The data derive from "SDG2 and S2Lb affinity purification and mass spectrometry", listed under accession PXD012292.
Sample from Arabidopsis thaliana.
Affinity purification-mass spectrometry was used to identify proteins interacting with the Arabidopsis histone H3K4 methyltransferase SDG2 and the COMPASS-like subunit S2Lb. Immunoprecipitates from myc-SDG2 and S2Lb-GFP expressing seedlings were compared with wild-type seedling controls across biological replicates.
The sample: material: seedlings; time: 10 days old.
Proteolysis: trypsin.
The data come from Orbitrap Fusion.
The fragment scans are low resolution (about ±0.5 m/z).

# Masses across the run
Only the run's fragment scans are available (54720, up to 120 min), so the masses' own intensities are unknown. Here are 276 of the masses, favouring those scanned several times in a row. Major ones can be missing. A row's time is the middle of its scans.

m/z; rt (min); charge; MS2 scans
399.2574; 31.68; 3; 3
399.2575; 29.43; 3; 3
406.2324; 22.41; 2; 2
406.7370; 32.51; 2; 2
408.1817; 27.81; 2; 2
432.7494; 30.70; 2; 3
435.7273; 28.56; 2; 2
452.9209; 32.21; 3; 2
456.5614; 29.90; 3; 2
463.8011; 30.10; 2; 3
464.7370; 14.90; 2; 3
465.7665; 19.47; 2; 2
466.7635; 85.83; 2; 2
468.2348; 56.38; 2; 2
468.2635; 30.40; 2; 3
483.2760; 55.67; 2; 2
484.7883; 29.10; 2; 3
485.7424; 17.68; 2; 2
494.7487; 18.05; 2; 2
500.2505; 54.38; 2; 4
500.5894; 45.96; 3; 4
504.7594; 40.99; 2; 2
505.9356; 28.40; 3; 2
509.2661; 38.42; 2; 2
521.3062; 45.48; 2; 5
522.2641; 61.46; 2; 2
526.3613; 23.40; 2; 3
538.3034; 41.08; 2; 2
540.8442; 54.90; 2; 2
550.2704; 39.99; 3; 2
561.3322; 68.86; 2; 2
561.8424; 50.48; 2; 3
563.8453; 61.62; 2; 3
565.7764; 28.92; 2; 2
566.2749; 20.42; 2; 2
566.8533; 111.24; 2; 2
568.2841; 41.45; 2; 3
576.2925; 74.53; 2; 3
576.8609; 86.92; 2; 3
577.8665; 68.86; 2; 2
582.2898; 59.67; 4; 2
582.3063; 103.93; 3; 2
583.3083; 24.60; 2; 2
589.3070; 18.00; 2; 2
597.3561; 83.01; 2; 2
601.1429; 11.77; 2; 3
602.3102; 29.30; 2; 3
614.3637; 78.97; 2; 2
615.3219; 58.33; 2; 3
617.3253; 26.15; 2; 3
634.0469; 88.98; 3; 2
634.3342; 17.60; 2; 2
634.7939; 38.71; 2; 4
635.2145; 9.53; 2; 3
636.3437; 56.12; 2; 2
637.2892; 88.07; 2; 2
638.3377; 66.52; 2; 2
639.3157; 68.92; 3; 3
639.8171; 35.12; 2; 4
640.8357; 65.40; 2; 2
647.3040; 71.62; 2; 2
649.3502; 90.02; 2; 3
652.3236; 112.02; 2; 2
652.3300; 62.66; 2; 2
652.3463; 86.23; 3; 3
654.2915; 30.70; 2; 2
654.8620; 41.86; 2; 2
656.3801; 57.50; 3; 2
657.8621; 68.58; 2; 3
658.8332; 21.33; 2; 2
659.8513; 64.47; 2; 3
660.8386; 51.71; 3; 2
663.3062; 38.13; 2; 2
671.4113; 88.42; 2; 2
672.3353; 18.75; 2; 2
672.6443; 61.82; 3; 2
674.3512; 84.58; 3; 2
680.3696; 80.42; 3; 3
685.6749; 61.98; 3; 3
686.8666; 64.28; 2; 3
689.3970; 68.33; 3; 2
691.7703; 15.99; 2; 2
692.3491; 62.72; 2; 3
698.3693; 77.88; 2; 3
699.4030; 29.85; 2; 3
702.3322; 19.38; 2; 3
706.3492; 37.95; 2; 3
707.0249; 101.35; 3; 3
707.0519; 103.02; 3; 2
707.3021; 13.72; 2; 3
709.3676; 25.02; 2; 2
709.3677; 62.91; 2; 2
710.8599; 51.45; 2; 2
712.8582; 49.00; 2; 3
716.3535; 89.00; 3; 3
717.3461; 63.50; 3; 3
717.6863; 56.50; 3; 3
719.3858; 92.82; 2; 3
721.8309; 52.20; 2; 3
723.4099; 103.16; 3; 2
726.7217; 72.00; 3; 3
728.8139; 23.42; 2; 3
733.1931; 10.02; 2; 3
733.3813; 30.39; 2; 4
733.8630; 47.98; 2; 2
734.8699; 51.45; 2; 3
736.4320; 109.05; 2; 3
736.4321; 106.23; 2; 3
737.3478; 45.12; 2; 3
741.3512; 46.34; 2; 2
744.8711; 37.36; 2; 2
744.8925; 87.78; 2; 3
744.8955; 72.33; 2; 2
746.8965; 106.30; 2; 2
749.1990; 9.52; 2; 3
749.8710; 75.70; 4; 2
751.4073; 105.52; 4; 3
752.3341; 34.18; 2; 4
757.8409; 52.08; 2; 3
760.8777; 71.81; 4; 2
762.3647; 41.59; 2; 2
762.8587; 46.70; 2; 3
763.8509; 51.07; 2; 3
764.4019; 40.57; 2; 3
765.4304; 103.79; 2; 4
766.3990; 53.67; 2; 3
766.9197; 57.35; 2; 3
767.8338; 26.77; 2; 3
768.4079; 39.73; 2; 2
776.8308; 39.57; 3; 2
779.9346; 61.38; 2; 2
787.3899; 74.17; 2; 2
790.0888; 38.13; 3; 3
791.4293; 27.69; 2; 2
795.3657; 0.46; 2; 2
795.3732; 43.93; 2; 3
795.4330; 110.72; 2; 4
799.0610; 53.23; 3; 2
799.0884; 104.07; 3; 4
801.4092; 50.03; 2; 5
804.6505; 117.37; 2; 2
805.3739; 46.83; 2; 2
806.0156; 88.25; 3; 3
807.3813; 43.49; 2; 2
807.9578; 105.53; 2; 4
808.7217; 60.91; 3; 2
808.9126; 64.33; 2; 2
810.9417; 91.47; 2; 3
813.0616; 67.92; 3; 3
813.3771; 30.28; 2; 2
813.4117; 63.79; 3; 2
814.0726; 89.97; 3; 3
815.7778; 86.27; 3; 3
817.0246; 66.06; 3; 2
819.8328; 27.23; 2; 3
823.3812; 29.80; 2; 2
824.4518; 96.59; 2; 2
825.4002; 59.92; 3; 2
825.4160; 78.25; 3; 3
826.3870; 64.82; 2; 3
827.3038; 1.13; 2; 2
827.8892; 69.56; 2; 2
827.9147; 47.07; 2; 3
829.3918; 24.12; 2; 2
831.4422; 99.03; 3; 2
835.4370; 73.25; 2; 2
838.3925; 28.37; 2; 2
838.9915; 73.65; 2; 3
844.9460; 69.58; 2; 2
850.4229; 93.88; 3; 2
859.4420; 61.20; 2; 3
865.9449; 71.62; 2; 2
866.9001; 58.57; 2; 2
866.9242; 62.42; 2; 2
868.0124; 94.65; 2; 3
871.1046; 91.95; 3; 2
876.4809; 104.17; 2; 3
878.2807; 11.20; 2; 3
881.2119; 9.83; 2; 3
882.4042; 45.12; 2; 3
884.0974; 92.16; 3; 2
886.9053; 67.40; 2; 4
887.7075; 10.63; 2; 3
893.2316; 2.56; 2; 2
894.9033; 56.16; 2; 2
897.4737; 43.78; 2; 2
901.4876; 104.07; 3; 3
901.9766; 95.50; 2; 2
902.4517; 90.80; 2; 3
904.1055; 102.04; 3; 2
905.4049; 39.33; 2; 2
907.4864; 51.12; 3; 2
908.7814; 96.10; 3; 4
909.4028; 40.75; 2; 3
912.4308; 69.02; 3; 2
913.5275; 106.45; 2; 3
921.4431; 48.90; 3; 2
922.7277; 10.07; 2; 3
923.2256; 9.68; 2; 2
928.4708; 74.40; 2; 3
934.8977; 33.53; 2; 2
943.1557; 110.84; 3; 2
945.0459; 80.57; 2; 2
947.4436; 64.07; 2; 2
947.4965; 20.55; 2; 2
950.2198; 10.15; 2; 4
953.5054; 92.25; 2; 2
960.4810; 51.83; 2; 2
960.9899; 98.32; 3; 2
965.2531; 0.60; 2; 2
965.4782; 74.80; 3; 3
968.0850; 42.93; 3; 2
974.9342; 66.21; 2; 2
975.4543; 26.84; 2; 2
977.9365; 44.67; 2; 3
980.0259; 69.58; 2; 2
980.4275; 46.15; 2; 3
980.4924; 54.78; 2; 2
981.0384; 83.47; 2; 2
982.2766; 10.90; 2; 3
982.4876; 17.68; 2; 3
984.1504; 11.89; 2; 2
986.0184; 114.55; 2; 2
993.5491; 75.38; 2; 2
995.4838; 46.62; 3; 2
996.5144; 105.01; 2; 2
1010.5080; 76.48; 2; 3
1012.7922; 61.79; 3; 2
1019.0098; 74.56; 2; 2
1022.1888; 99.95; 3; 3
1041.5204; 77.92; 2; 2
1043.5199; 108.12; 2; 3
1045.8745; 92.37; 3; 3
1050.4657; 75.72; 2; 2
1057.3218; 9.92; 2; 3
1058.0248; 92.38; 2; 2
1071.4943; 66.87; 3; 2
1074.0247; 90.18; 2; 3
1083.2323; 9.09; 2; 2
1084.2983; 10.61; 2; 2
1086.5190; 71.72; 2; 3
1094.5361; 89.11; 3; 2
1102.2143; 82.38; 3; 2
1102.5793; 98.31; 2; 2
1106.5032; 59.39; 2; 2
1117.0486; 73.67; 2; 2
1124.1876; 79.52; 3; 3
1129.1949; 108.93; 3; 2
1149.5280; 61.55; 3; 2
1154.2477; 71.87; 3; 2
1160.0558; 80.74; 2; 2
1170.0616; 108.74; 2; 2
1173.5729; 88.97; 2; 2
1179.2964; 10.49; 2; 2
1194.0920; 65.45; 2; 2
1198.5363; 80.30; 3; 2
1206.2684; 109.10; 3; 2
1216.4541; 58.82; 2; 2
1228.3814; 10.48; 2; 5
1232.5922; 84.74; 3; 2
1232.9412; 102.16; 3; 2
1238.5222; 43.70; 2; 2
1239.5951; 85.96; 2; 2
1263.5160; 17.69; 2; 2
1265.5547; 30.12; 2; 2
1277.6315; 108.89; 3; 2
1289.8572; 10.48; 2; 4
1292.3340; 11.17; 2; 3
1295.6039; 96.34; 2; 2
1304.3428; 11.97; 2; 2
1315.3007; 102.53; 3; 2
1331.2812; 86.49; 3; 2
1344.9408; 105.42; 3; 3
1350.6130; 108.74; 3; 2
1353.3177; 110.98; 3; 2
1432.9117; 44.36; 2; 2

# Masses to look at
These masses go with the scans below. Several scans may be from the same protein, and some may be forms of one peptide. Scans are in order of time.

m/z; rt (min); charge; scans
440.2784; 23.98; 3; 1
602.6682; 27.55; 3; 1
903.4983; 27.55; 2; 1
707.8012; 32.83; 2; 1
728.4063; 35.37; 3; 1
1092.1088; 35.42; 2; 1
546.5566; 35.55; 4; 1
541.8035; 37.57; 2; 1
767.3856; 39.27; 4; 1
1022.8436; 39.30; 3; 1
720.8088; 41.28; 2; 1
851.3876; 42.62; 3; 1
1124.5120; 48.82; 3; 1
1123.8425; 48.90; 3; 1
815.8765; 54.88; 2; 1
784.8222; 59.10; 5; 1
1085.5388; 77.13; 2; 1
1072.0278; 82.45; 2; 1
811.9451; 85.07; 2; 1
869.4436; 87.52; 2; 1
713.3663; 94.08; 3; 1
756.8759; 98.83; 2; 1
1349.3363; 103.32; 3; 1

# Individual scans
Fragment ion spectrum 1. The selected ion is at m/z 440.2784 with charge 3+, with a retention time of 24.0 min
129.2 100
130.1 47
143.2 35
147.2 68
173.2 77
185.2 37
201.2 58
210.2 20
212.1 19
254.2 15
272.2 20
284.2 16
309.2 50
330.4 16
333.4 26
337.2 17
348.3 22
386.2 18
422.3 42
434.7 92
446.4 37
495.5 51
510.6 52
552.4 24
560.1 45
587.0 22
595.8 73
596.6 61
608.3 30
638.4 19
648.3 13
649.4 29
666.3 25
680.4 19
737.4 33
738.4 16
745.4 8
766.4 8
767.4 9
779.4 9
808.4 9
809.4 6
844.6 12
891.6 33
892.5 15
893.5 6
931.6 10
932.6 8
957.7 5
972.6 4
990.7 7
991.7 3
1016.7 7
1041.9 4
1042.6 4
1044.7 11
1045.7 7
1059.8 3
Likeliest peptide: KSIVPRPPPSLK
Chance of being right: 95%
Could also be: -
Source protein: Large ribosomal subunit protein uL29c (RPL29, Q9FJP3)
Labelled peaks:
m/z 147.2: y1
m/z 638.4: y6
m/z 891.6: y8
m/z 446.4: y8++
m/z 990.7: y9
m/z 552.4: y10++
m/z 595.8: y11++
m/z 972.6: b9
m/z 1059.8: b10
m/z 129.2: y1-H2O
m/z 1042.6: b10-NH3
m/z 587.0: b11++ or y11-H2O++
m/z 434.7: precursor-H2O+++
m/z 892.5: y8 isotope
m/z 991.7: y9 isotope

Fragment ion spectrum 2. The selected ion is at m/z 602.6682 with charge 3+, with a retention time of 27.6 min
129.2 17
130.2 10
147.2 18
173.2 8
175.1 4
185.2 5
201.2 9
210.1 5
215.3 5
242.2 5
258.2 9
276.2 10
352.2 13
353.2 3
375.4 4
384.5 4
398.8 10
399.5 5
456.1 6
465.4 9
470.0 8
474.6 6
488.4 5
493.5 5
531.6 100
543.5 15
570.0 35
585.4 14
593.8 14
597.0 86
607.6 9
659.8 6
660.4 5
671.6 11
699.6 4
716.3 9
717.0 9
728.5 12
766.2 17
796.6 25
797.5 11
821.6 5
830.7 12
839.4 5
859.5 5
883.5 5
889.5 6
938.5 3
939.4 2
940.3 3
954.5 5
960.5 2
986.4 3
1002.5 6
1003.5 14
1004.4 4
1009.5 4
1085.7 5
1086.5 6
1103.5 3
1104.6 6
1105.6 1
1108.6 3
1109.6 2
Likeliest peptide: VDHLKKPENWALVEK
Chance of being right: 99%
Could also be: -
Source protein: adenosine kinase (AT9943_LOCUS18202, A0A7G2F5E9)
Labelled peaks:
m/z 147.2: y1
m/z 276.2: y2
m/z 375.4: y3
m/z 488.4: y4
m/z 859.5: y7
m/z 1085.7: y9
m/z 543.5: y9++
m/z 607.6: y10++
m/z 671.6: y11++
m/z 796.6: y13++
m/z 570.0: y14+++
m/z 215.3: b2
m/z 352.2: b3
m/z 474.6: b8++
m/z 716.3: b12++
m/z 766.2: b13++
m/z 830.7: b14++
m/z 129.2: y1-H2O
m/z 258.2: y2-H2O
m/z 821.6: b14-H2O++
m/z 465.4: b4 or b8-H2O++
m/z 531.6: b9++ or y13+++
m/z 597.0: precursor-H2O+++
m/z 353.2: b3 isotope

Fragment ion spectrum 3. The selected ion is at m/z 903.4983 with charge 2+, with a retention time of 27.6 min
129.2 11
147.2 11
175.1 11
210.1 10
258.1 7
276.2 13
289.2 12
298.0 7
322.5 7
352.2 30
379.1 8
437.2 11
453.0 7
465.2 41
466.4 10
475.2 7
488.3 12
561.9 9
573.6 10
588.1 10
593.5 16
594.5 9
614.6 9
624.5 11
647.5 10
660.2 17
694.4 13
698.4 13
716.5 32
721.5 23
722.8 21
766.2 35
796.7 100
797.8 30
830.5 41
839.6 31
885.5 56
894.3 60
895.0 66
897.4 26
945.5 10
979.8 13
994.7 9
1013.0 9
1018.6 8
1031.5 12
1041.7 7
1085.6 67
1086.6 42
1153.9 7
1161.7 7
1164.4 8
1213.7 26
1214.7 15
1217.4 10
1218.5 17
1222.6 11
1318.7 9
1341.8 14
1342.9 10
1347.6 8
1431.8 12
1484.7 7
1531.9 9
The same neutral mass as scan 2, in a different charge state and at about the same time. The peaks in common include that scan's b12++, b13++, b14++, y1, y2, y4, y9 and y13++.
Likeliest peptide: VDHLKKPENWALVEK
Chance of being right: 99%
Could also be: -
Source protein: adenosine kinase (AT9943_LOCUS18202, A0A7G2F5E9)
Labelled peaks:
m/z 147.2: y1
m/z 276.2: y2
m/z 488.3: y4
m/z 1085.6: y9
m/z 1213.7: y10
m/z 1341.8: y11
m/z 796.7: y13++
m/z 352.2: b3
m/z 465.2: b4
m/z 593.5: b5
m/z 721.5: b6
m/z 624.5: b10++
m/z 1318.7: b11
m/z 1431.8: b12
m/z 716.5: b12++
m/z 766.2: b13++
m/z 830.5: b14++
m/z 129.2: y1-H2O
m/z 258.1: y2-H2O
m/z 437.2: a4
m/z 894.3: precursor-H2O++
m/z 466.4: b4 isotope
m/z 1086.6: y9 isotope
m/z 1214.7: y10 isotope
m/z 1342.9: y11 isotope

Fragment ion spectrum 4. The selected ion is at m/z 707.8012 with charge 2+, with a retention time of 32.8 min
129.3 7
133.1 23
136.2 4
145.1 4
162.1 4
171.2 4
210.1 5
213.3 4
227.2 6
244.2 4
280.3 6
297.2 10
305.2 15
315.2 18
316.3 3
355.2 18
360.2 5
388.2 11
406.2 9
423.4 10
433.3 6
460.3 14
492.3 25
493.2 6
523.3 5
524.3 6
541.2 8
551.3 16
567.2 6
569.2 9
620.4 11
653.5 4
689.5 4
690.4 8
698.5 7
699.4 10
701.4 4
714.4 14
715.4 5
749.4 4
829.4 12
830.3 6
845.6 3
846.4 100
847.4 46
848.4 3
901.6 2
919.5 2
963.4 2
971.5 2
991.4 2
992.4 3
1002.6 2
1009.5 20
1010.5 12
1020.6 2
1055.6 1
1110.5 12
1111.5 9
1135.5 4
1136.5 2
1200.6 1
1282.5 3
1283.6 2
Likeliest peptide: SGC(cam)TYPEKPDFN
Chance of being right: 99%
Could also be: -
Source protein: adenosine kinase (AT9943_LOCUS18202, A0A7G2F5E9) (or a close relative)
Labelled peaks:
m/z 133.1: y1
m/z 280.3: y2
m/z 492.3: y4
m/z 620.4: y5
m/z 749.4: y6
m/z 846.4: y7
m/z 1009.5: y8
m/z 1110.5: y9
m/z 145.1: b2
m/z 305.2: b3
m/z 406.2: b4
m/z 569.2: b5
m/z 1135.5: b10
m/z 1282.5: b11
m/z 829.4: y7-NH3
m/z 991.4: y8-H2O
m/z 388.2: b4-H2O
m/z 551.3: b5-H2O
m/z 541.2: a5
m/z 136.2: Imm-Y
m/z 493.2: y4 isotope
m/z 830.3: y7-NH3 isotope
m/z 847.4: y7 isotope
m/z 1010.5: y8 isotope
m/z 1111.5: y9 isotope
m/z 1136.5: b10 isotope
m/z 1283.6: b11 isotope

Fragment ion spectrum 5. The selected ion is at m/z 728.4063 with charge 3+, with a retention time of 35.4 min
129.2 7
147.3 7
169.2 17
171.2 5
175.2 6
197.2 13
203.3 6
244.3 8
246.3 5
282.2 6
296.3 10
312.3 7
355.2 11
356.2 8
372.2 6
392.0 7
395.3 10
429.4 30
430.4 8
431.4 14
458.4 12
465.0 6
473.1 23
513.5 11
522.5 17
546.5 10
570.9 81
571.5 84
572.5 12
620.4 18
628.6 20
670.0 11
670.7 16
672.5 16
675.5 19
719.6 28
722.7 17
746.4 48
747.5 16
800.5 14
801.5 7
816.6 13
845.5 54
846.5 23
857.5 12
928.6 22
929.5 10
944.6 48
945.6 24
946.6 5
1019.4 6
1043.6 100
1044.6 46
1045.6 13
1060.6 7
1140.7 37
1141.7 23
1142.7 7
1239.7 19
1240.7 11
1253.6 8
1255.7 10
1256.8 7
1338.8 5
Likeliest peptide: RTTVITQGADPVVVAEDGKVK
Chance of being right: 99%
Could also be: -
Source protein: adenosine kinase (AT9943_LOCUS18202, A0A7G2F5E9) (or a close relative)
Labelled peaks:
m/z 147.3: y1
m/z 246.3: y2
m/z 431.4: y4
m/z 546.5: y5
m/z 675.5: y6
m/z 746.4: y7
m/z 845.5: y8
m/z 944.6: y9
m/z 473.1: y9++
m/z 1140.7: y11
m/z 1255.7: y12
m/z 628.6: y12++
m/z 458.4: b4
m/z 672.5: b6
m/z 800.5: b7
m/z 857.5: b8
m/z 429.4: b8++
m/z 928.6: b9
m/z 465.0: b9++
m/z 1239.7: b12
m/z 620.4: b12++
m/z 1338.8: b13
m/z 670.0: b13++
m/z 719.6: b14++
m/z 1019.4: b20++
m/z 513.5: b10-H2O++ or y10-H2O++
m/z 522.5: y10++ or b10++
m/z 570.9: y11++ or b11++
m/z 1043.6: b10 or y10
m/z 722.7: precursor-H2O+++
m/z 747.5: y7 isotope
m/z 801.5: b7 isotope
m/z 846.5: y8 isotope
m/z 929.5: b9 isotope
m/z 945.6: y9 isotope
m/z 1141.7: y11 isotope
m/z 1240.7: b12 isotope
m/z 1256.8: y12 isotope

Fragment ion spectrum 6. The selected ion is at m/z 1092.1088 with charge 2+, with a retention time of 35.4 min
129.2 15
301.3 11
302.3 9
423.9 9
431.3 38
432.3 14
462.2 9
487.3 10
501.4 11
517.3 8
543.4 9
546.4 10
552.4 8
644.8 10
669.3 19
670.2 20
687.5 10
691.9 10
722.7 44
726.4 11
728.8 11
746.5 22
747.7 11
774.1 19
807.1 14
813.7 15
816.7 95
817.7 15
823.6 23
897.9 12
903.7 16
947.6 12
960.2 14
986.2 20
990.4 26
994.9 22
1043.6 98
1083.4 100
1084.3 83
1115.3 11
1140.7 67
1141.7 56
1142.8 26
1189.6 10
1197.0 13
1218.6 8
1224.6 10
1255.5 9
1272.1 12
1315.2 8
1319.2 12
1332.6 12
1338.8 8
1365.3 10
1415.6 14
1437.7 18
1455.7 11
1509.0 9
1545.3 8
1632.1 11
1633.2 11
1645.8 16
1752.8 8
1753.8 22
The same neutral mass as scan 5, at another charge and at about the same time. Shared peaks include scan 5's b13, b13++, y4, y5, y7, y11 and y12.
Likeliest peptide: RTTVITQGADPVVVAEDGKVK
Chance of being right: 90%
Could also be: -
Source protein: adenosine kinase (AT9943_LOCUS18202, A0A7G2F5E9) (or a close relative)
Labelled peaks:
m/z 431.3: y4
m/z 546.4: y5
m/z 746.5: y7
m/z 1043.6: y10
m/z 1140.7: y11
m/z 1255.5: y12
m/z 807.1: y16++
m/z 1338.8: b13
m/z 670.2: b13++
m/z 1437.7: b14
m/z 1509.0: b15
m/z 1752.8: b17
m/z 543.4: a5
m/z 129.2: a1 or y1-H2O
m/z 1083.4: precursor-H2O++
m/z 432.3: y4 isotope
m/z 1141.7: y11 isotope

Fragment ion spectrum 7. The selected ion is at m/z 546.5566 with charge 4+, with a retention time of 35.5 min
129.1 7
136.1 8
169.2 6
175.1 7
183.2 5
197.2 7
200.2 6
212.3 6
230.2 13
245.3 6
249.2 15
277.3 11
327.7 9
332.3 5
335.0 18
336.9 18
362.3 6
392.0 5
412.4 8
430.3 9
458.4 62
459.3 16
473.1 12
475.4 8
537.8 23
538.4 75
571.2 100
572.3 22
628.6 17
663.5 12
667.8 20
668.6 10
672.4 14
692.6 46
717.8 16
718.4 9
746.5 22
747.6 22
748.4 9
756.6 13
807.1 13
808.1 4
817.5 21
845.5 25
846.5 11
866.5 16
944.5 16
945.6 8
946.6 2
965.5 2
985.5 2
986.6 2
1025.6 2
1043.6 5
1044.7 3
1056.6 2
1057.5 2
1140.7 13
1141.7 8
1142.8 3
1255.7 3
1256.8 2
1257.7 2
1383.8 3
Same neutral mass as scan 5, at another charge and at about the same time. Shared peaks include that scan's b4, b6, y7, y8, y9, y9++, y12 and y12++.
Likeliest peptide: RTTVITQGADPVVVAEDGKVK
Chance of being right: 99%
Could also be: -
Source protein: adenosine kinase (AT9943_LOCUS18202, A0A7G2F5E9) (or a close relative)
Labelled peaks:
m/z 746.5: y7
m/z 845.5: y8
m/z 944.5: y9
m/z 473.1: y9++
m/z 1255.7: y12
m/z 628.6: y12++
m/z 1383.8: y14
m/z 692.6: y14++
m/z 756.6: y15++
m/z 807.1: y16++
m/z 538.4: y16+++
m/z 458.4: b4
m/z 672.4: b6
m/z 336.9: b6++
m/z 747.6: y15-H2O++
m/z 230.2: a2
m/z 430.3: a4
m/z 571.2: y11++ or b11++
m/z 1140.7: y11 or b11
m/z 459.3: b4 isotope
m/z 846.5: y8 isotope
m/z 945.6: y9 isotope
m/z 1256.8: y12 isotope

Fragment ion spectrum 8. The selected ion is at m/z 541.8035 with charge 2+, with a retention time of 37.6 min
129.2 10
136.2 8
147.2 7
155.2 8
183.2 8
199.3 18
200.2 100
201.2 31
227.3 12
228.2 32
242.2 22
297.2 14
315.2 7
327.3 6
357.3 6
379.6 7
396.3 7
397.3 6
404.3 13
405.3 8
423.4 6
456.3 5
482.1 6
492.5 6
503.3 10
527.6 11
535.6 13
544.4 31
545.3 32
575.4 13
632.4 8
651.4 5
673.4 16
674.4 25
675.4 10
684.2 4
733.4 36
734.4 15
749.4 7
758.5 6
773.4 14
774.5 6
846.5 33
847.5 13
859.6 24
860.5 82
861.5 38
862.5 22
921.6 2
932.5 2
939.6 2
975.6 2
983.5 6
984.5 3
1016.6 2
Likeliest peptide: no confident match

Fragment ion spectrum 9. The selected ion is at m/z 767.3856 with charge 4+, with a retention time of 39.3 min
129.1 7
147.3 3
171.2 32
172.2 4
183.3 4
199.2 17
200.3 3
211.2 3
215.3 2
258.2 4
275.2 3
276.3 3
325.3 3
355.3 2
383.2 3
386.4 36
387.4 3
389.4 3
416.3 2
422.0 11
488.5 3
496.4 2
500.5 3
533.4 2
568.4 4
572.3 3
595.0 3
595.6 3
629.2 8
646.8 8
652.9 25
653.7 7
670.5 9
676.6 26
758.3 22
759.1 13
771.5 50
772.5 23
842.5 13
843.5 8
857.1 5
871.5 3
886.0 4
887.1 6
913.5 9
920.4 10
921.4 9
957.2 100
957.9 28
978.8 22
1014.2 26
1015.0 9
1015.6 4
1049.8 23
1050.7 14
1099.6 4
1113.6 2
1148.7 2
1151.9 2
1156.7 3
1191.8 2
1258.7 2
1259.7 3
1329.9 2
Likeliest peptide: VVPINQDSDTKPKEETEGDAAAPADVIEK
Chance of being right: 99%
Could also be: -
Source protein: Neurofilament protein-like protein (At3g05900, F4J9K9)
Labelled peaks:
m/z 147.3: y1
m/z 389.4: y3
m/z 488.5: y4
m/z 771.5: y7
m/z 386.4: y7++
m/z 842.5: y8
m/z 422.0: y8++
m/z 913.5: y9
m/z 1099.6: y11
m/z 1156.7: y12
m/z 758.3: y15++
m/z 1329.9: y25++
m/z 957.2: y27+++
m/z 199.2: b2
m/z 129.1: y1-H2O
m/z 258.2: y2-H2O
m/z 171.2: a2
m/z 772.5: y7 isotope
m/z 843.5: y8 isotope

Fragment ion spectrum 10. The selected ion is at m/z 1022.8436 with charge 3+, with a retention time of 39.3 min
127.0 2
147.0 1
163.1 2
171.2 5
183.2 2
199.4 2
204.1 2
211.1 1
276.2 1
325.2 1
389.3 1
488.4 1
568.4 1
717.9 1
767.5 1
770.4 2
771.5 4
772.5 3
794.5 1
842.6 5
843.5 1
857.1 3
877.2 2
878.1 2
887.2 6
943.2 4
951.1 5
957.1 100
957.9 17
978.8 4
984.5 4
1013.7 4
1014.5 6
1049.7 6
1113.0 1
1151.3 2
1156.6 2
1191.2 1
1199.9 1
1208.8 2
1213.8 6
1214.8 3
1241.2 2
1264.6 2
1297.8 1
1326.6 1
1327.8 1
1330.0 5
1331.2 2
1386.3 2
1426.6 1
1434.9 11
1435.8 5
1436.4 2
The same neutral mass as scan 9, at another charge and at about the same time. Recurring here: that scan's y7, y8, y12, y25++ and y27+++.
Likeliest peptide: VVPINQDSDTKPKEETEGDAAAPADVIEK
Chance of being right: 99%
Could also be: -
Source protein: Neurofilament protein-like protein (At3g05900, F4J9K9)
Labelled peaks:
m/z 771.5: y7
m/z 842.6: y8
m/z 1156.6: y12
m/z 887.2: y17++
m/z 1151.3: y22++
m/z 1208.8: y23++
m/z 1330.0: y25++
m/z 1434.9: y27++
m/z 957.1: y27+++
m/z 878.1: y17-H2O++
m/z 171.2: a2
m/z 772.5: y7 isotope
m/z 843.5: y8 isotope

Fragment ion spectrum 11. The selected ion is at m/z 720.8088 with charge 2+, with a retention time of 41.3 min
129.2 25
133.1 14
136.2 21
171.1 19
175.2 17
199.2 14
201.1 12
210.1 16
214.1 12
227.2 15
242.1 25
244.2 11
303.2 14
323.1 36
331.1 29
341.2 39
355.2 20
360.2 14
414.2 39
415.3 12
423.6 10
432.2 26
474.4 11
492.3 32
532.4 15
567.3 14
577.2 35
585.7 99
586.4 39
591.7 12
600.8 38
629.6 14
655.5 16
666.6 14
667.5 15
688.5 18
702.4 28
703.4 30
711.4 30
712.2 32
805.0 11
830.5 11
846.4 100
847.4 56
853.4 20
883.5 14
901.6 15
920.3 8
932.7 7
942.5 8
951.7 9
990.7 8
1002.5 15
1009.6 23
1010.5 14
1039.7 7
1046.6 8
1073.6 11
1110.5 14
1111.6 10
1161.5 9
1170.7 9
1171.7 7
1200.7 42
Relative to scan 4, the neutral mass is about 26.02 Da heavier. Shared peaks include scan 4's y1, y4, y7, y8 and y9. Moved by the same mass: scan 4's b2 to 171.1, b3 to 331.1, b4 to 432.2, b10 to 1161.5.
Likeliest peptide: (+26)-SGC(cam)TYPEKPDFN
Chance of being right: 85%
Could also be: other [15%]
Source protein: adenosine kinase (AT9943_LOCUS18202, A0A7G2F5E9) (or a close relative)
Labelled peaks:
m/z 133.1: y1
m/z 492.3: y4
m/z 846.4: y7
m/z 1009.6: y8
m/z 1110.5: y9
m/z 171.1: b2
m/z 331.1: b3
m/z 432.2: b4
m/z 1046.6: b9
m/z 1161.5: b10
m/z 414.2: b4-H2O
m/z 577.2: b5-H2O
m/z 303.2: a3
m/z 567.3: a5
m/z 712.2: precursor-H2O++
m/z 136.2: Imm-Y
m/z 415.3: b4-H2O isotope
m/z 847.4: y7 isotope
m/z 1010.5: y8 isotope
m/z 1111.6: y9 isotope

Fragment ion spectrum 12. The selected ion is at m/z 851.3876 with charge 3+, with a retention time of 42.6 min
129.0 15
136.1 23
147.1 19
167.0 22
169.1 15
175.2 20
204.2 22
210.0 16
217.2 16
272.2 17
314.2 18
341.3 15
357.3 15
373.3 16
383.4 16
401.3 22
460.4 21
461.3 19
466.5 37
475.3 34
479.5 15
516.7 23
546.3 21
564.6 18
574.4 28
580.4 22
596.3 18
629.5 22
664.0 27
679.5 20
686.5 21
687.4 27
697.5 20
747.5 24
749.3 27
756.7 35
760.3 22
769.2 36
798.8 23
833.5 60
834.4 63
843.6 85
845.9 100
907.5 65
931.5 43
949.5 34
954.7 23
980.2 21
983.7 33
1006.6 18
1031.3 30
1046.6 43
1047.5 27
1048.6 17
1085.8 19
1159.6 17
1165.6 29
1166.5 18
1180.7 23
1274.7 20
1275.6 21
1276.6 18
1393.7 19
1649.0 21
Likeliest peptide: RFDDTNVTTDLDLDTGSGHNSGSK
Chance of being right: 99%
Could also be: -
Source protein: Peptidase A1 domain-containing protein (AXX17_At3g46910, A0A178VK55)
Labelled peaks:
m/z 147.1: y1
m/z 686.5: y7
m/z 931.5: y10
m/z 1046.6: y11
m/z 1159.6: y12
m/z 580.4: y12++
m/z 1274.7: y13
m/z 749.3: b6
m/z 949.5: b8
m/z 475.3: b8++
m/z 1165.6: b10
m/z 1393.7: b12
m/z 697.5: b12++
m/z 1031.3: b19++
m/z 217.2: y2-NH3
m/z 401.3: b3-H2O
m/z 466.5: y10++ or b8-H2O++
m/z 1047.5: y11 isotope
m/z 1166.5: b10 isotope

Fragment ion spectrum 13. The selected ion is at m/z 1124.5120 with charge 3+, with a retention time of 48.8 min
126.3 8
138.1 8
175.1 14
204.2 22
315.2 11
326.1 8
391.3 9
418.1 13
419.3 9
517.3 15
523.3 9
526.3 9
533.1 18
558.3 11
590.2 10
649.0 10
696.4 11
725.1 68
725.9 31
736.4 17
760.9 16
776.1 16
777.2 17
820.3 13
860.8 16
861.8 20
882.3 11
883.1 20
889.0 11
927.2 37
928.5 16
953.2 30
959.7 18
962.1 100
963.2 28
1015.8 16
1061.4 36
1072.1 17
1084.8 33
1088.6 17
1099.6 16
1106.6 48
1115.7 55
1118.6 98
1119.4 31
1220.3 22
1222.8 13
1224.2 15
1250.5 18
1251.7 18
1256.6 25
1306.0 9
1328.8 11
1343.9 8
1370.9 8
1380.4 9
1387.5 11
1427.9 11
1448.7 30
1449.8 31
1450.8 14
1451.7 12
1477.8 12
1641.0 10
Likeliest peptide: KDATAAGVNVHYYEDESAPTGTC(cam)GVC(cam)VVGGER isolated at M+2
Chance of being right: 70%
Could also be: KDATAAGVN(deam)VHYYEDESAPTGTC(cam)GVC(cam)VVGGER isolated at M+1 [20%]
The extra dalton could be deamidation or an isotope peak.
Source protein: adenosine kinase (AT9943_LOCUS18202, A0A7G2F5E9)
Labelled peaks, taking the likeliest candidate:
m/z 175.1: y1
m/z 418.1: y4
m/z 517.3: y5
m/z 776.1: y7
m/z 1250.5: y12
m/z 1448.7: y14
m/z 725.1: y14++
m/z 1072.1: y20++
m/z 1328.8: y24++
m/z 1477.8: y28++
m/z 315.2: b3
m/z 558.3: b6
m/z 927.2: b10
m/z 533.1: b11++
m/z 882.3: b16++
m/z 1449.8: y14 isotope

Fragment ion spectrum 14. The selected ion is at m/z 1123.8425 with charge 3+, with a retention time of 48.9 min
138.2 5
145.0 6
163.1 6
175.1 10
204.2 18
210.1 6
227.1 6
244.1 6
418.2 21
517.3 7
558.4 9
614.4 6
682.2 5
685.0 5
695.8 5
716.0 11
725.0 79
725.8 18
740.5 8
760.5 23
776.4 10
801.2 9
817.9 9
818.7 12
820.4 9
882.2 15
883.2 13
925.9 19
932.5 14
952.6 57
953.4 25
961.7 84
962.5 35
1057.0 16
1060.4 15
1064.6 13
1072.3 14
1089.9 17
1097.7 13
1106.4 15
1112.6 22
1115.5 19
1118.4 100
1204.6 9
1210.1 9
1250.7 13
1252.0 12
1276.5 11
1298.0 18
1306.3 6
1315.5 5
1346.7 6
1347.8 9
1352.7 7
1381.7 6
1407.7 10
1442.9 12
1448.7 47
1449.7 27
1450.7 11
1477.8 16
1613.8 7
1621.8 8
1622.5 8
Likeliest peptide: KDATAAGVNVHYYEDESAPTGTC(cam)GVC(cam)VVGGER
Chance of being right: 99%
Could also be: -
Source protein: adenosine kinase (AT9943_LOCUS18202, A0A7G2F5E9)
Labelled peaks:
m/z 175.1: y1
m/z 418.2: y4
m/z 210.1: y4++
m/z 517.3: y5
m/z 776.4: y7
m/z 932.5: y9
m/z 1250.7: y12
m/z 1448.7: y14
m/z 725.0: y14++
m/z 1072.3: y20++
m/z 1477.8: y28++
m/z 244.1: b2
m/z 558.4: b6
m/z 1064.6: b11
m/z 614.4: b12++
m/z 695.8: b13++
m/z 817.9: b15++
m/z 882.2: b16++
m/z 961.7: b18++
m/z 1060.4: b20++
m/z 1298.0: b25++
m/z 227.1: b2-NH3
m/z 952.6: b18-H2O++
m/z 760.5: b14++ or y15++
m/z 925.9: y18++ or b17++
m/z 1449.7: y14 isotope

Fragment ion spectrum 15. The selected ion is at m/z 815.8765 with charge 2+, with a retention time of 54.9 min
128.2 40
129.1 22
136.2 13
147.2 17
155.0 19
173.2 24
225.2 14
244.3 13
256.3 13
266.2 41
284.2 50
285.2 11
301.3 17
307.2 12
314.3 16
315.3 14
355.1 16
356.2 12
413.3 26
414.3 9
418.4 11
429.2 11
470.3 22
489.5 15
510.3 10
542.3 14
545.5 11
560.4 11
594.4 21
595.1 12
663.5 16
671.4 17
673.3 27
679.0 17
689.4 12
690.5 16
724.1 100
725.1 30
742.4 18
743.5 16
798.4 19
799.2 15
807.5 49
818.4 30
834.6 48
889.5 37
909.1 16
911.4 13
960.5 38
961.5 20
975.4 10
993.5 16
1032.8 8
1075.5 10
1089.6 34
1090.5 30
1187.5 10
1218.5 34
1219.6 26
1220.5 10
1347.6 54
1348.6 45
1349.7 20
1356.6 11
Likeliest peptide: (ac)-LQEEEAAEEAAEAAK
Chance of being right: 80%
Could also be: other [20%]
Source protein: Large ribosomal subunit protein uL29c (RPL29, Q9FJP3), if the peptide is right
Labelled peaks:
m/z 147.2: y1
m/z 418.4: y4
m/z 560.4: y6
m/z 689.4: y7
m/z 818.4: y8
m/z 889.5: y9
m/z 960.5: y10
m/z 1089.6: y11
m/z 545.5: y11++
m/z 1218.5: y12
m/z 1347.6: y13
m/z 284.2: b2
m/z 413.3: b3
m/z 542.3: b4
m/z 671.4: b5
m/z 742.4: b6
m/z 266.2: b2-H2O
m/z 128.2: a1
m/z 256.3: a2
m/z 414.3: b3 isotope
m/z 961.5: y10 isotope
m/z 1219.6: y12 isotope
m/z 1348.6: y13 isotope

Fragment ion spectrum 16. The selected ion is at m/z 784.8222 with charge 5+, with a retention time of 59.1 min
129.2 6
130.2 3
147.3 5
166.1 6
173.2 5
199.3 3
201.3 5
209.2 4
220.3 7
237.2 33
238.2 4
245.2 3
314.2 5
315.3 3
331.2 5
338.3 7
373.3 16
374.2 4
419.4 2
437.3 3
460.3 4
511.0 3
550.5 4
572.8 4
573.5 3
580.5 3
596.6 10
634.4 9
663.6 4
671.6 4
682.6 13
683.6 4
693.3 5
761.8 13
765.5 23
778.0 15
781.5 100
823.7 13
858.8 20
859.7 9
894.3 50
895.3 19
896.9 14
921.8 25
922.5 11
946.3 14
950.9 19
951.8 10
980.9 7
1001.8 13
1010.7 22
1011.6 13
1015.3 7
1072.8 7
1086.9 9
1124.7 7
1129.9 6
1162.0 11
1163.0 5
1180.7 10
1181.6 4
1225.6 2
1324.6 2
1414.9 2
Likeliest peptide: VHTVLISTQHDETVTNDEIAADLKEHVIKPVIPEK isolated at M+1
Chance of being right: 55%
Could also be: VHTVLISTQHDETVTN(deam)DEIAADLKEHVIKPVIPEK [20%]; other [25%]
The extra dalton could be deamidation or an isotope peak.
Source protein: S-adenosylmethionine synthase 4 (METK4, Q9LUT2), if the peptide is right
Labelled peaks, taking the likeliest candidate:
m/z 147.3: y1
m/z 373.3: y3
m/z 682.6: y6
m/z 580.5: y10++
m/z 765.5: y13++
m/z 858.8: y15++
m/z 894.3: y16++
m/z 950.9: y17++
m/z 634.4: y17+++
m/z 1015.3: y18++
m/z 1072.8: y19++
m/z 896.9: y24+++
m/z 1162.0: y31+++
m/z 237.2: b2
m/z 338.3: b3
m/z 437.3: b4
m/z 550.5: b5
m/z 663.6: b6
m/z 946.3: b17++
m/z 1010.7: b18++
m/z 129.2: y1-H2O
m/z 419.4: b4-H2O
m/z 1001.8: b18-H2O++
m/z 209.2: a2
m/z 374.2: y3 isotope
m/z 683.6: y6 isotope

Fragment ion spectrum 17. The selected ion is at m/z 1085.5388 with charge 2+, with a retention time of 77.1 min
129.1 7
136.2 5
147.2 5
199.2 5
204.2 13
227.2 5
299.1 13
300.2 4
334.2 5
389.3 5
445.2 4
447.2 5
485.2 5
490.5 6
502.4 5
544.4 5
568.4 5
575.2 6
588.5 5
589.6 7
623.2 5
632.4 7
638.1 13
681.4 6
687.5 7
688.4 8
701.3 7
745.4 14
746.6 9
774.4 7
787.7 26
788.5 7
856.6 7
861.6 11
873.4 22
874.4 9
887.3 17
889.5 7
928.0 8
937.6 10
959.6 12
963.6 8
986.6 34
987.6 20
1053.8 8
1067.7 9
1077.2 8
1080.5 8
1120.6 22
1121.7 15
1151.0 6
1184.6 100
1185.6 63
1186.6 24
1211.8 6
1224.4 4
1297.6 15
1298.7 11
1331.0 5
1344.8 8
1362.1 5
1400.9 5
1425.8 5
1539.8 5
Likeliest peptide: VAQWM(ox)LQIPGATSYM(ox)GSIGK
Chance of being right: 99%
Could also be: -
Source protein: adenosine kinase (AT9943_LOCUS18202, A0A7G2F5E9)
Labelled peaks:
m/z 147.2: y1
m/z 204.2: y2
m/z 959.6: y9
m/z 544.4: y11++
m/z 1184.6: y12
m/z 1297.6: y13
m/z 1425.8: y14
m/z 299.1: b3
m/z 485.2: b4
m/z 632.4: b5
m/z 745.4: b6
m/z 873.4: b7
m/z 986.6: b8
m/z 1211.8: b11
m/z 129.1: y1-H2O
m/z 136.2: Imm-Y
m/z 874.4: b7 isotope
m/z 987.6: b8 isotope
m/z 1185.6: y12 isotope
m/z 1298.7: y13 isotope

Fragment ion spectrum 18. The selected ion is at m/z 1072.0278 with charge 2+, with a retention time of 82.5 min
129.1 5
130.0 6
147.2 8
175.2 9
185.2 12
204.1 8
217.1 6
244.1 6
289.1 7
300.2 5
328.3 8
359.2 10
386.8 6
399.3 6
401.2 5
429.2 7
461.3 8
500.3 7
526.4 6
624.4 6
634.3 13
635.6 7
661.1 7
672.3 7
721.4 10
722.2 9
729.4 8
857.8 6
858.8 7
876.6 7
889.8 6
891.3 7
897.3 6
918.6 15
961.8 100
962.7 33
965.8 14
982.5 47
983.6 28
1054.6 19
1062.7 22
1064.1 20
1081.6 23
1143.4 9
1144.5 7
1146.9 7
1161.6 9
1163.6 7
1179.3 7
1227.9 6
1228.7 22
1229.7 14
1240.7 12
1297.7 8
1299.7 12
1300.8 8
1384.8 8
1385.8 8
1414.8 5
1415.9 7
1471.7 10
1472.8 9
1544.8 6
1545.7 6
Likeliest peptide: LVDTN(deam)GAGDAFVGGFM(ox)SQLVK
Chance of being right: 95%
Could also be: -
Source protein: adenosine kinase (AT9943_LOCUS18202, A0A7G2F5E9)
Labelled peaks:
m/z 147.2: y1
m/z 359.2: y3
m/z 721.4: y6
m/z 982.5: y9
m/z 1081.6: y10
m/z 1228.7: y11
m/z 1299.7: y12
m/z 1414.8: y13
m/z 1471.7: y14
m/z 328.3: b3
m/z 429.2: b4
m/z 672.3: b7
m/z 729.4: b8
m/z 1161.6: b12
m/z 129.1: y1-H2O
m/z 526.4: b5-H2O
m/z 897.3: b10-H2O
m/z 1143.4: b12-H2O
m/z 185.2: a2
m/z 300.2: a3
m/z 401.2: a4
m/z 983.6: y9 isotope
m/z 1229.7: y11 isotope
m/z 1300.8: y12 isotope
m/z 1472.8: y14 isotope

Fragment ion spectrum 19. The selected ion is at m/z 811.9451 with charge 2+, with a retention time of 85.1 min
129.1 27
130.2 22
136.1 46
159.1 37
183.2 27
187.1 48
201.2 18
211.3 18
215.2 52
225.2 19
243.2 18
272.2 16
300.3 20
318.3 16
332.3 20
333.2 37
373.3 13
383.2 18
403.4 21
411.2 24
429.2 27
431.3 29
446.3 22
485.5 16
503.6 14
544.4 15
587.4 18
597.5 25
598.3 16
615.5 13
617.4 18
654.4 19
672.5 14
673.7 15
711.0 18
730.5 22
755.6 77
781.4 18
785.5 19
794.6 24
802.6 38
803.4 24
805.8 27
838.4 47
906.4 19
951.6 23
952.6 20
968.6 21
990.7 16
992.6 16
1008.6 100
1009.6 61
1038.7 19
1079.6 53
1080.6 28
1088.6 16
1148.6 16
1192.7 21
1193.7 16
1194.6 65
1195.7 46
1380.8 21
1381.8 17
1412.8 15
Likeliest peptide: LPGYLGEYLALTGQK
Chance of being right: 99%
Could also be: -
Source protein: Small ribosomal subunit protein mS47 (At4g31810, Q8RXN4)
Labelled peaks:
m/z 332.3: y3
m/z 617.4: y6
m/z 730.5: y7
m/z 1079.6: y10
m/z 1192.7: y11
m/z 1412.8: y13
m/z 755.6: y14++
m/z 211.3: b2
m/z 431.3: b4
m/z 544.4: b5
m/z 129.1: y1-H2O
m/z 183.2: a2
m/z 403.4: a4
m/z 802.6: precursor-H2O++
m/z 136.1: Imm-Y
m/z 1080.6: y10 isotope
m/z 1193.7: y11 isotope

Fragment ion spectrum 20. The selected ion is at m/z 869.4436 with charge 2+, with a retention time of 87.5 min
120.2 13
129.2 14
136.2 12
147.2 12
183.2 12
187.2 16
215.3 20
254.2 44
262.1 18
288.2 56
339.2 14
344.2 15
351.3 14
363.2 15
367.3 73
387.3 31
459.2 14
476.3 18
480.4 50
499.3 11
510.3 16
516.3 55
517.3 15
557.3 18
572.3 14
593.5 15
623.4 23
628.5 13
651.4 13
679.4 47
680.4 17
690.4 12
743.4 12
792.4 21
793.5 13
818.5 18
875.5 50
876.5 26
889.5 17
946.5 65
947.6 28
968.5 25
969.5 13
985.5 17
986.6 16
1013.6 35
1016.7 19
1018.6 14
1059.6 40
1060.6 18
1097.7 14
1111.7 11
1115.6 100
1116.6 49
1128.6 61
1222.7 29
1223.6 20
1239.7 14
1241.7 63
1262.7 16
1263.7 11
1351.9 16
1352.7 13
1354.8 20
Likeliest peptide: (+26)-FNVEYIAGGATQNSIK
Chance of being right: 85%
Could also be: other [15%]
Source protein: adenosine kinase (AT9943_LOCUS18202, A0A7G2F5E9) (or a close relative)
Labelled peaks:
m/z 147.2: y1
m/z 690.4: y6
m/z 818.5: y8
m/z 875.5: y9
m/z 946.5: y10
m/z 1059.6: y11
m/z 1222.7: y12
m/z 1351.9: y13
m/z 288.2: b2
m/z 387.3: b3
m/z 516.3: b4
m/z 679.4: b5
m/z 792.4: b6
m/z 129.2: y1-H2O
m/z 572.3: y5-NH3
m/z 743.4: y7-H2O
m/z 499.3: b4-NH3
m/z 651.4: a5
m/z 120.2: Imm-F
m/z 136.2: Imm-Y
m/z 517.3: b4 isotope
m/z 680.4: b5 isotope
m/z 793.5: b6 isotope
m/z 876.5: y9 isotope
m/z 947.6: y10 isotope
m/z 1060.6: y11 isotope
m/z 1223.6: y12 isotope
m/z 1352.7: y13 isotope

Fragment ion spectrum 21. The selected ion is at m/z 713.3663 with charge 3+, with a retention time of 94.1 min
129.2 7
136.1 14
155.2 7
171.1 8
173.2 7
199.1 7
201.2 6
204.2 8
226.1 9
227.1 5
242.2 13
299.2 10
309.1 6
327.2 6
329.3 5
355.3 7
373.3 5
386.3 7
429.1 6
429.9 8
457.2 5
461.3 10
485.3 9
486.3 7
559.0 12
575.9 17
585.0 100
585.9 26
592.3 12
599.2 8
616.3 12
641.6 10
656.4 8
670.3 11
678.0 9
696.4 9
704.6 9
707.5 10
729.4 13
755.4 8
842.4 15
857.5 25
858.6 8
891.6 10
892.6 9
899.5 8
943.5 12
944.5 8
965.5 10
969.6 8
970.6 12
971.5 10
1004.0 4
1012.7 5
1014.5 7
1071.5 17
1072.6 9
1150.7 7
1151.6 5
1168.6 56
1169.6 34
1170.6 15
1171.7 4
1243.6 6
Relative to scan 17, the neutral mass is about 31.99 Da lighter. Recurring here: scan 17's b3, b4 and y2.
Likeliest peptide: VAQWMLQIPGATSYMGSIGK
Chance of being right: 99%
Could also be: -
Source protein: adenosine kinase (AT9943_LOCUS18202, A0A7G2F5E9)
Labelled peaks:
m/z 204.2: y2
m/z 461.3: y5
m/z 592.3: y6
m/z 755.4: y7
m/z 842.4: y8
m/z 943.5: y9
m/z 1014.5: y10
m/z 1071.5: y11
m/z 1168.6: y12
m/z 585.0: y12++
m/z 641.6: y13++
m/z 171.1: b2
m/z 299.2: b3
m/z 485.3: b4
m/z 616.3: b5
m/z 729.4: b6
m/z 857.5: b7
m/z 970.6: b8
m/z 129.2: y1-H2O
m/z 386.3: y4-H2O
m/z 1150.7: y12-H2O
m/z 575.9: y12-H2O++
m/z 696.4: y14-H2O++
m/z 599.2: b5-NH3
m/z 707.5: precursor-H2O+++
m/z 136.1: Imm-Y
m/z 858.6: b7 isotope
m/z 944.5: y9 isotope
m/z 1072.6: y11 isotope
m/z 1169.6: y12 isotope

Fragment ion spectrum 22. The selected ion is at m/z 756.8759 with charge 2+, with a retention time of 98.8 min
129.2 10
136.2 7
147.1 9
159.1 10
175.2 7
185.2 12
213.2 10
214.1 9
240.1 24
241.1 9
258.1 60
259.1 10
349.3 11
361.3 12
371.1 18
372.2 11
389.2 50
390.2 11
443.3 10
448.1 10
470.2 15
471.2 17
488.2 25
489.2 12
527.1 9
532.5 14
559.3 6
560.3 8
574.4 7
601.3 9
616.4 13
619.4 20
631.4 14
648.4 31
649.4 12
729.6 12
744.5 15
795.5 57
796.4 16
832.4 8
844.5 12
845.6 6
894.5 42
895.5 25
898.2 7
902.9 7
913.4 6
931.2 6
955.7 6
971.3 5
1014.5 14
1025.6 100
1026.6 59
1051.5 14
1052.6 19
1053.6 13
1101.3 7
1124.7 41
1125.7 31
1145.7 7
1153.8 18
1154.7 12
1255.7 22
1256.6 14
Likeliest peptide: (ac)-TNMVMVFGEITTK
Chance of being right: 55%
Could also be: other [45%]
Source protein: S-adenosylmethionine synthase 4 (METK4, Q9LUT2) (or a close relative), if the peptide is right
Labelled peaks:
m/z 147.1: y1
m/z 349.3: y3
m/z 648.4: y6
m/z 795.5: y7
m/z 894.5: y8
m/z 1025.6: y9
m/z 1124.7: y10
m/z 1255.7: y11
m/z 258.1: b2
m/z 389.2: b3
m/z 488.2: b4
m/z 619.4: b5
m/z 1051.5: b9
m/z 129.2: y1-H2O
m/z 574.4: y5-NH3
m/z 631.4: y6-NH3
m/z 240.1: b2-H2O
m/z 371.1: b3-H2O
m/z 470.2: b4-H2O
m/z 471.2: b4-NH3
m/z 601.3: b5-H2O
m/z 361.3: a3
m/z 390.2: b3 isotope
m/z 649.4: y6 isotope
m/z 796.4: y7 isotope
m/z 895.5: y8 isotope
m/z 1026.6: y9 isotope
m/z 1125.7: y10 isotope
m/z 1256.6: y11 isotope

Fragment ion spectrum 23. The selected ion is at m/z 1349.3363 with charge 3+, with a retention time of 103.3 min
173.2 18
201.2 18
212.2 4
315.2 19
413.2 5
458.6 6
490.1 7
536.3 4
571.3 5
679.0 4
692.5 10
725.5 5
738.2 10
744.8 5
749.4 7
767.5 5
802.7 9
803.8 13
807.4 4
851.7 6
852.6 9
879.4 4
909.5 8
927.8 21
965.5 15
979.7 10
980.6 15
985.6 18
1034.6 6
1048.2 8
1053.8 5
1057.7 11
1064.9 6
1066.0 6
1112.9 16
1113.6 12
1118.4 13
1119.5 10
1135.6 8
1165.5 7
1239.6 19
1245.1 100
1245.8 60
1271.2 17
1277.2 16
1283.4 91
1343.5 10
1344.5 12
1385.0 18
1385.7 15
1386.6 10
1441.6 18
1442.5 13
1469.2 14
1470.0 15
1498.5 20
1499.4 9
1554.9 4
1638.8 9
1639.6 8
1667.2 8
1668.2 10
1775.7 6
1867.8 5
Likeliest peptide: TVNPSGGTGPAIILGSFQQQNYLVEYDLENDRFGFAK
Chance of being right: 90%
Could also be: -
Source protein: Peptidase A1 domain-containing protein (AXX17_At3g46910, A0A178VK55)
Labelled peaks:
m/z 725.5: y6
m/z 738.2: y12++
m/z 802.7: y13++
m/z 1385.0: y23++
m/z 1441.6: y24++
m/z 1638.8: y28++
m/z 1667.2: y29++
m/z 1245.1: y34+++
m/z 201.2: b2
m/z 315.2: b3
m/z 1165.5: b13
m/z 173.2: a2
m/z 1343.5: precursor-H2O+++

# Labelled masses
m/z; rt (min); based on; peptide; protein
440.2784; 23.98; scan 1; KSIVPRPPPSLK; RPL29
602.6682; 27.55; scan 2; VDHLKKPENWALVEK; adenosine kinase (A0A7G2F5E9)
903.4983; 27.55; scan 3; VDHLKKPENWALVEK; adenosine kinase (A0A7G2F5E9)
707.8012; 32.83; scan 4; SGC(cam)TYPEKPDFN; adenosine kinase (A0A7G2F5E9) (or a close relative)
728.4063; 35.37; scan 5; RTTVITQGADPVVVAEDGKVK; adenosine kinase (A0A7G2F5E9) (or a close relative)
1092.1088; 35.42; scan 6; RTTVITQGADPVVVAEDGKVK; adenosine kinase (A0A7G2F5E9) (or a close relative)
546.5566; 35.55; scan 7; RTTVITQGADPVVVAEDGKVK; adenosine kinase (A0A7G2F5E9) (or a close relative)
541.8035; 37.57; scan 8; not assigned; -
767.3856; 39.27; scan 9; VVPINQDSDTKPKEETEGDAAAPADVIEK; Neurofilament protein-like protein (F4J9K9)
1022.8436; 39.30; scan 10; VVPINQDSDTKPKEETEGDAAAPADVIEK; Neurofilament protein-like protein (F4J9K9)
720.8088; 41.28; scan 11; (+26)-SGC(cam)TYPEKPDFN; adenosine kinase (A0A7G2F5E9) (or a close relative)
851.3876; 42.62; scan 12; RFDDTNVTTDLDLDTGSGHNSGSK; Peptidase A1 domain-containing protein (A0A178VK55)
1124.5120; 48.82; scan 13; KDATAAGVNVHYYEDESAPTGTC(cam)GVC(cam)VVGGER isolated at M+2 (uncertain); adenosine kinase (A0A7G2F5E9)
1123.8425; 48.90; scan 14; KDATAAGVNVHYYEDESAPTGTC(cam)GVC(cam)VVGGER; adenosine kinase (A0A7G2F5E9)
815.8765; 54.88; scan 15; (ac)-LQEEEAAEEAAEAAK (uncertain); RPL29, if the peptide is right
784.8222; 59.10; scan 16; VHTVLISTQHDETVTNDEIAADLKEHVIKPVIPEK isolated at M+1 (uncertain); METK4, if the peptide is right
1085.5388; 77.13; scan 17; VAQWM(ox)LQIPGATSYM(ox)GSIGK; adenosine kinase (A0A7G2F5E9)
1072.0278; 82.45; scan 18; LVDTN(deam)GAGDAFVGGFM(ox)SQLVK; adenosine kinase (A0A7G2F5E9)
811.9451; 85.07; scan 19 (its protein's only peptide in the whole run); LPGYLGEYLALTGQK; At4g31810 (rests on one peptide)
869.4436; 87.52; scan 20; (+26)-FNVEYIAGGATQNSIK; adenosine kinase (A0A7G2F5E9) (or a close relative)
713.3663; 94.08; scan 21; VAQWMLQIPGATSYMGSIGK; adenosine kinase (A0A7G2F5E9)
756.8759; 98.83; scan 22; (ac)-TNMVMVFGEITTK (uncertain); METK4 (or a close relative), if the peptide is right
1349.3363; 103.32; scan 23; TVNPSGGTGPAIILGSFQQQNYLVEYDLENDRFGFAK; Peptidase A1 domain-containing protein (A0A178VK55)

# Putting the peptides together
- Scans 2, 3, 4, 5, 6, 7, 11, 13, 14, 17, 18, 20 and 21: 7 peptides of adenosine kinase (AT9943_LOCUS18202, A0A7G2F5E9). These scans cover residues 418-453, 462-493, 507-521, 615-635, 647-667 and 689-700 of its 700 residues. 3 of the peptides could also come from a close relative.
- Scans 12 and 23: 2 peptides of Peptidase A1 domain-containing protein (AXX17_At3g46910, A0A178VK55). These scans cover residues 256-279 and 429-465 of its 470 residues.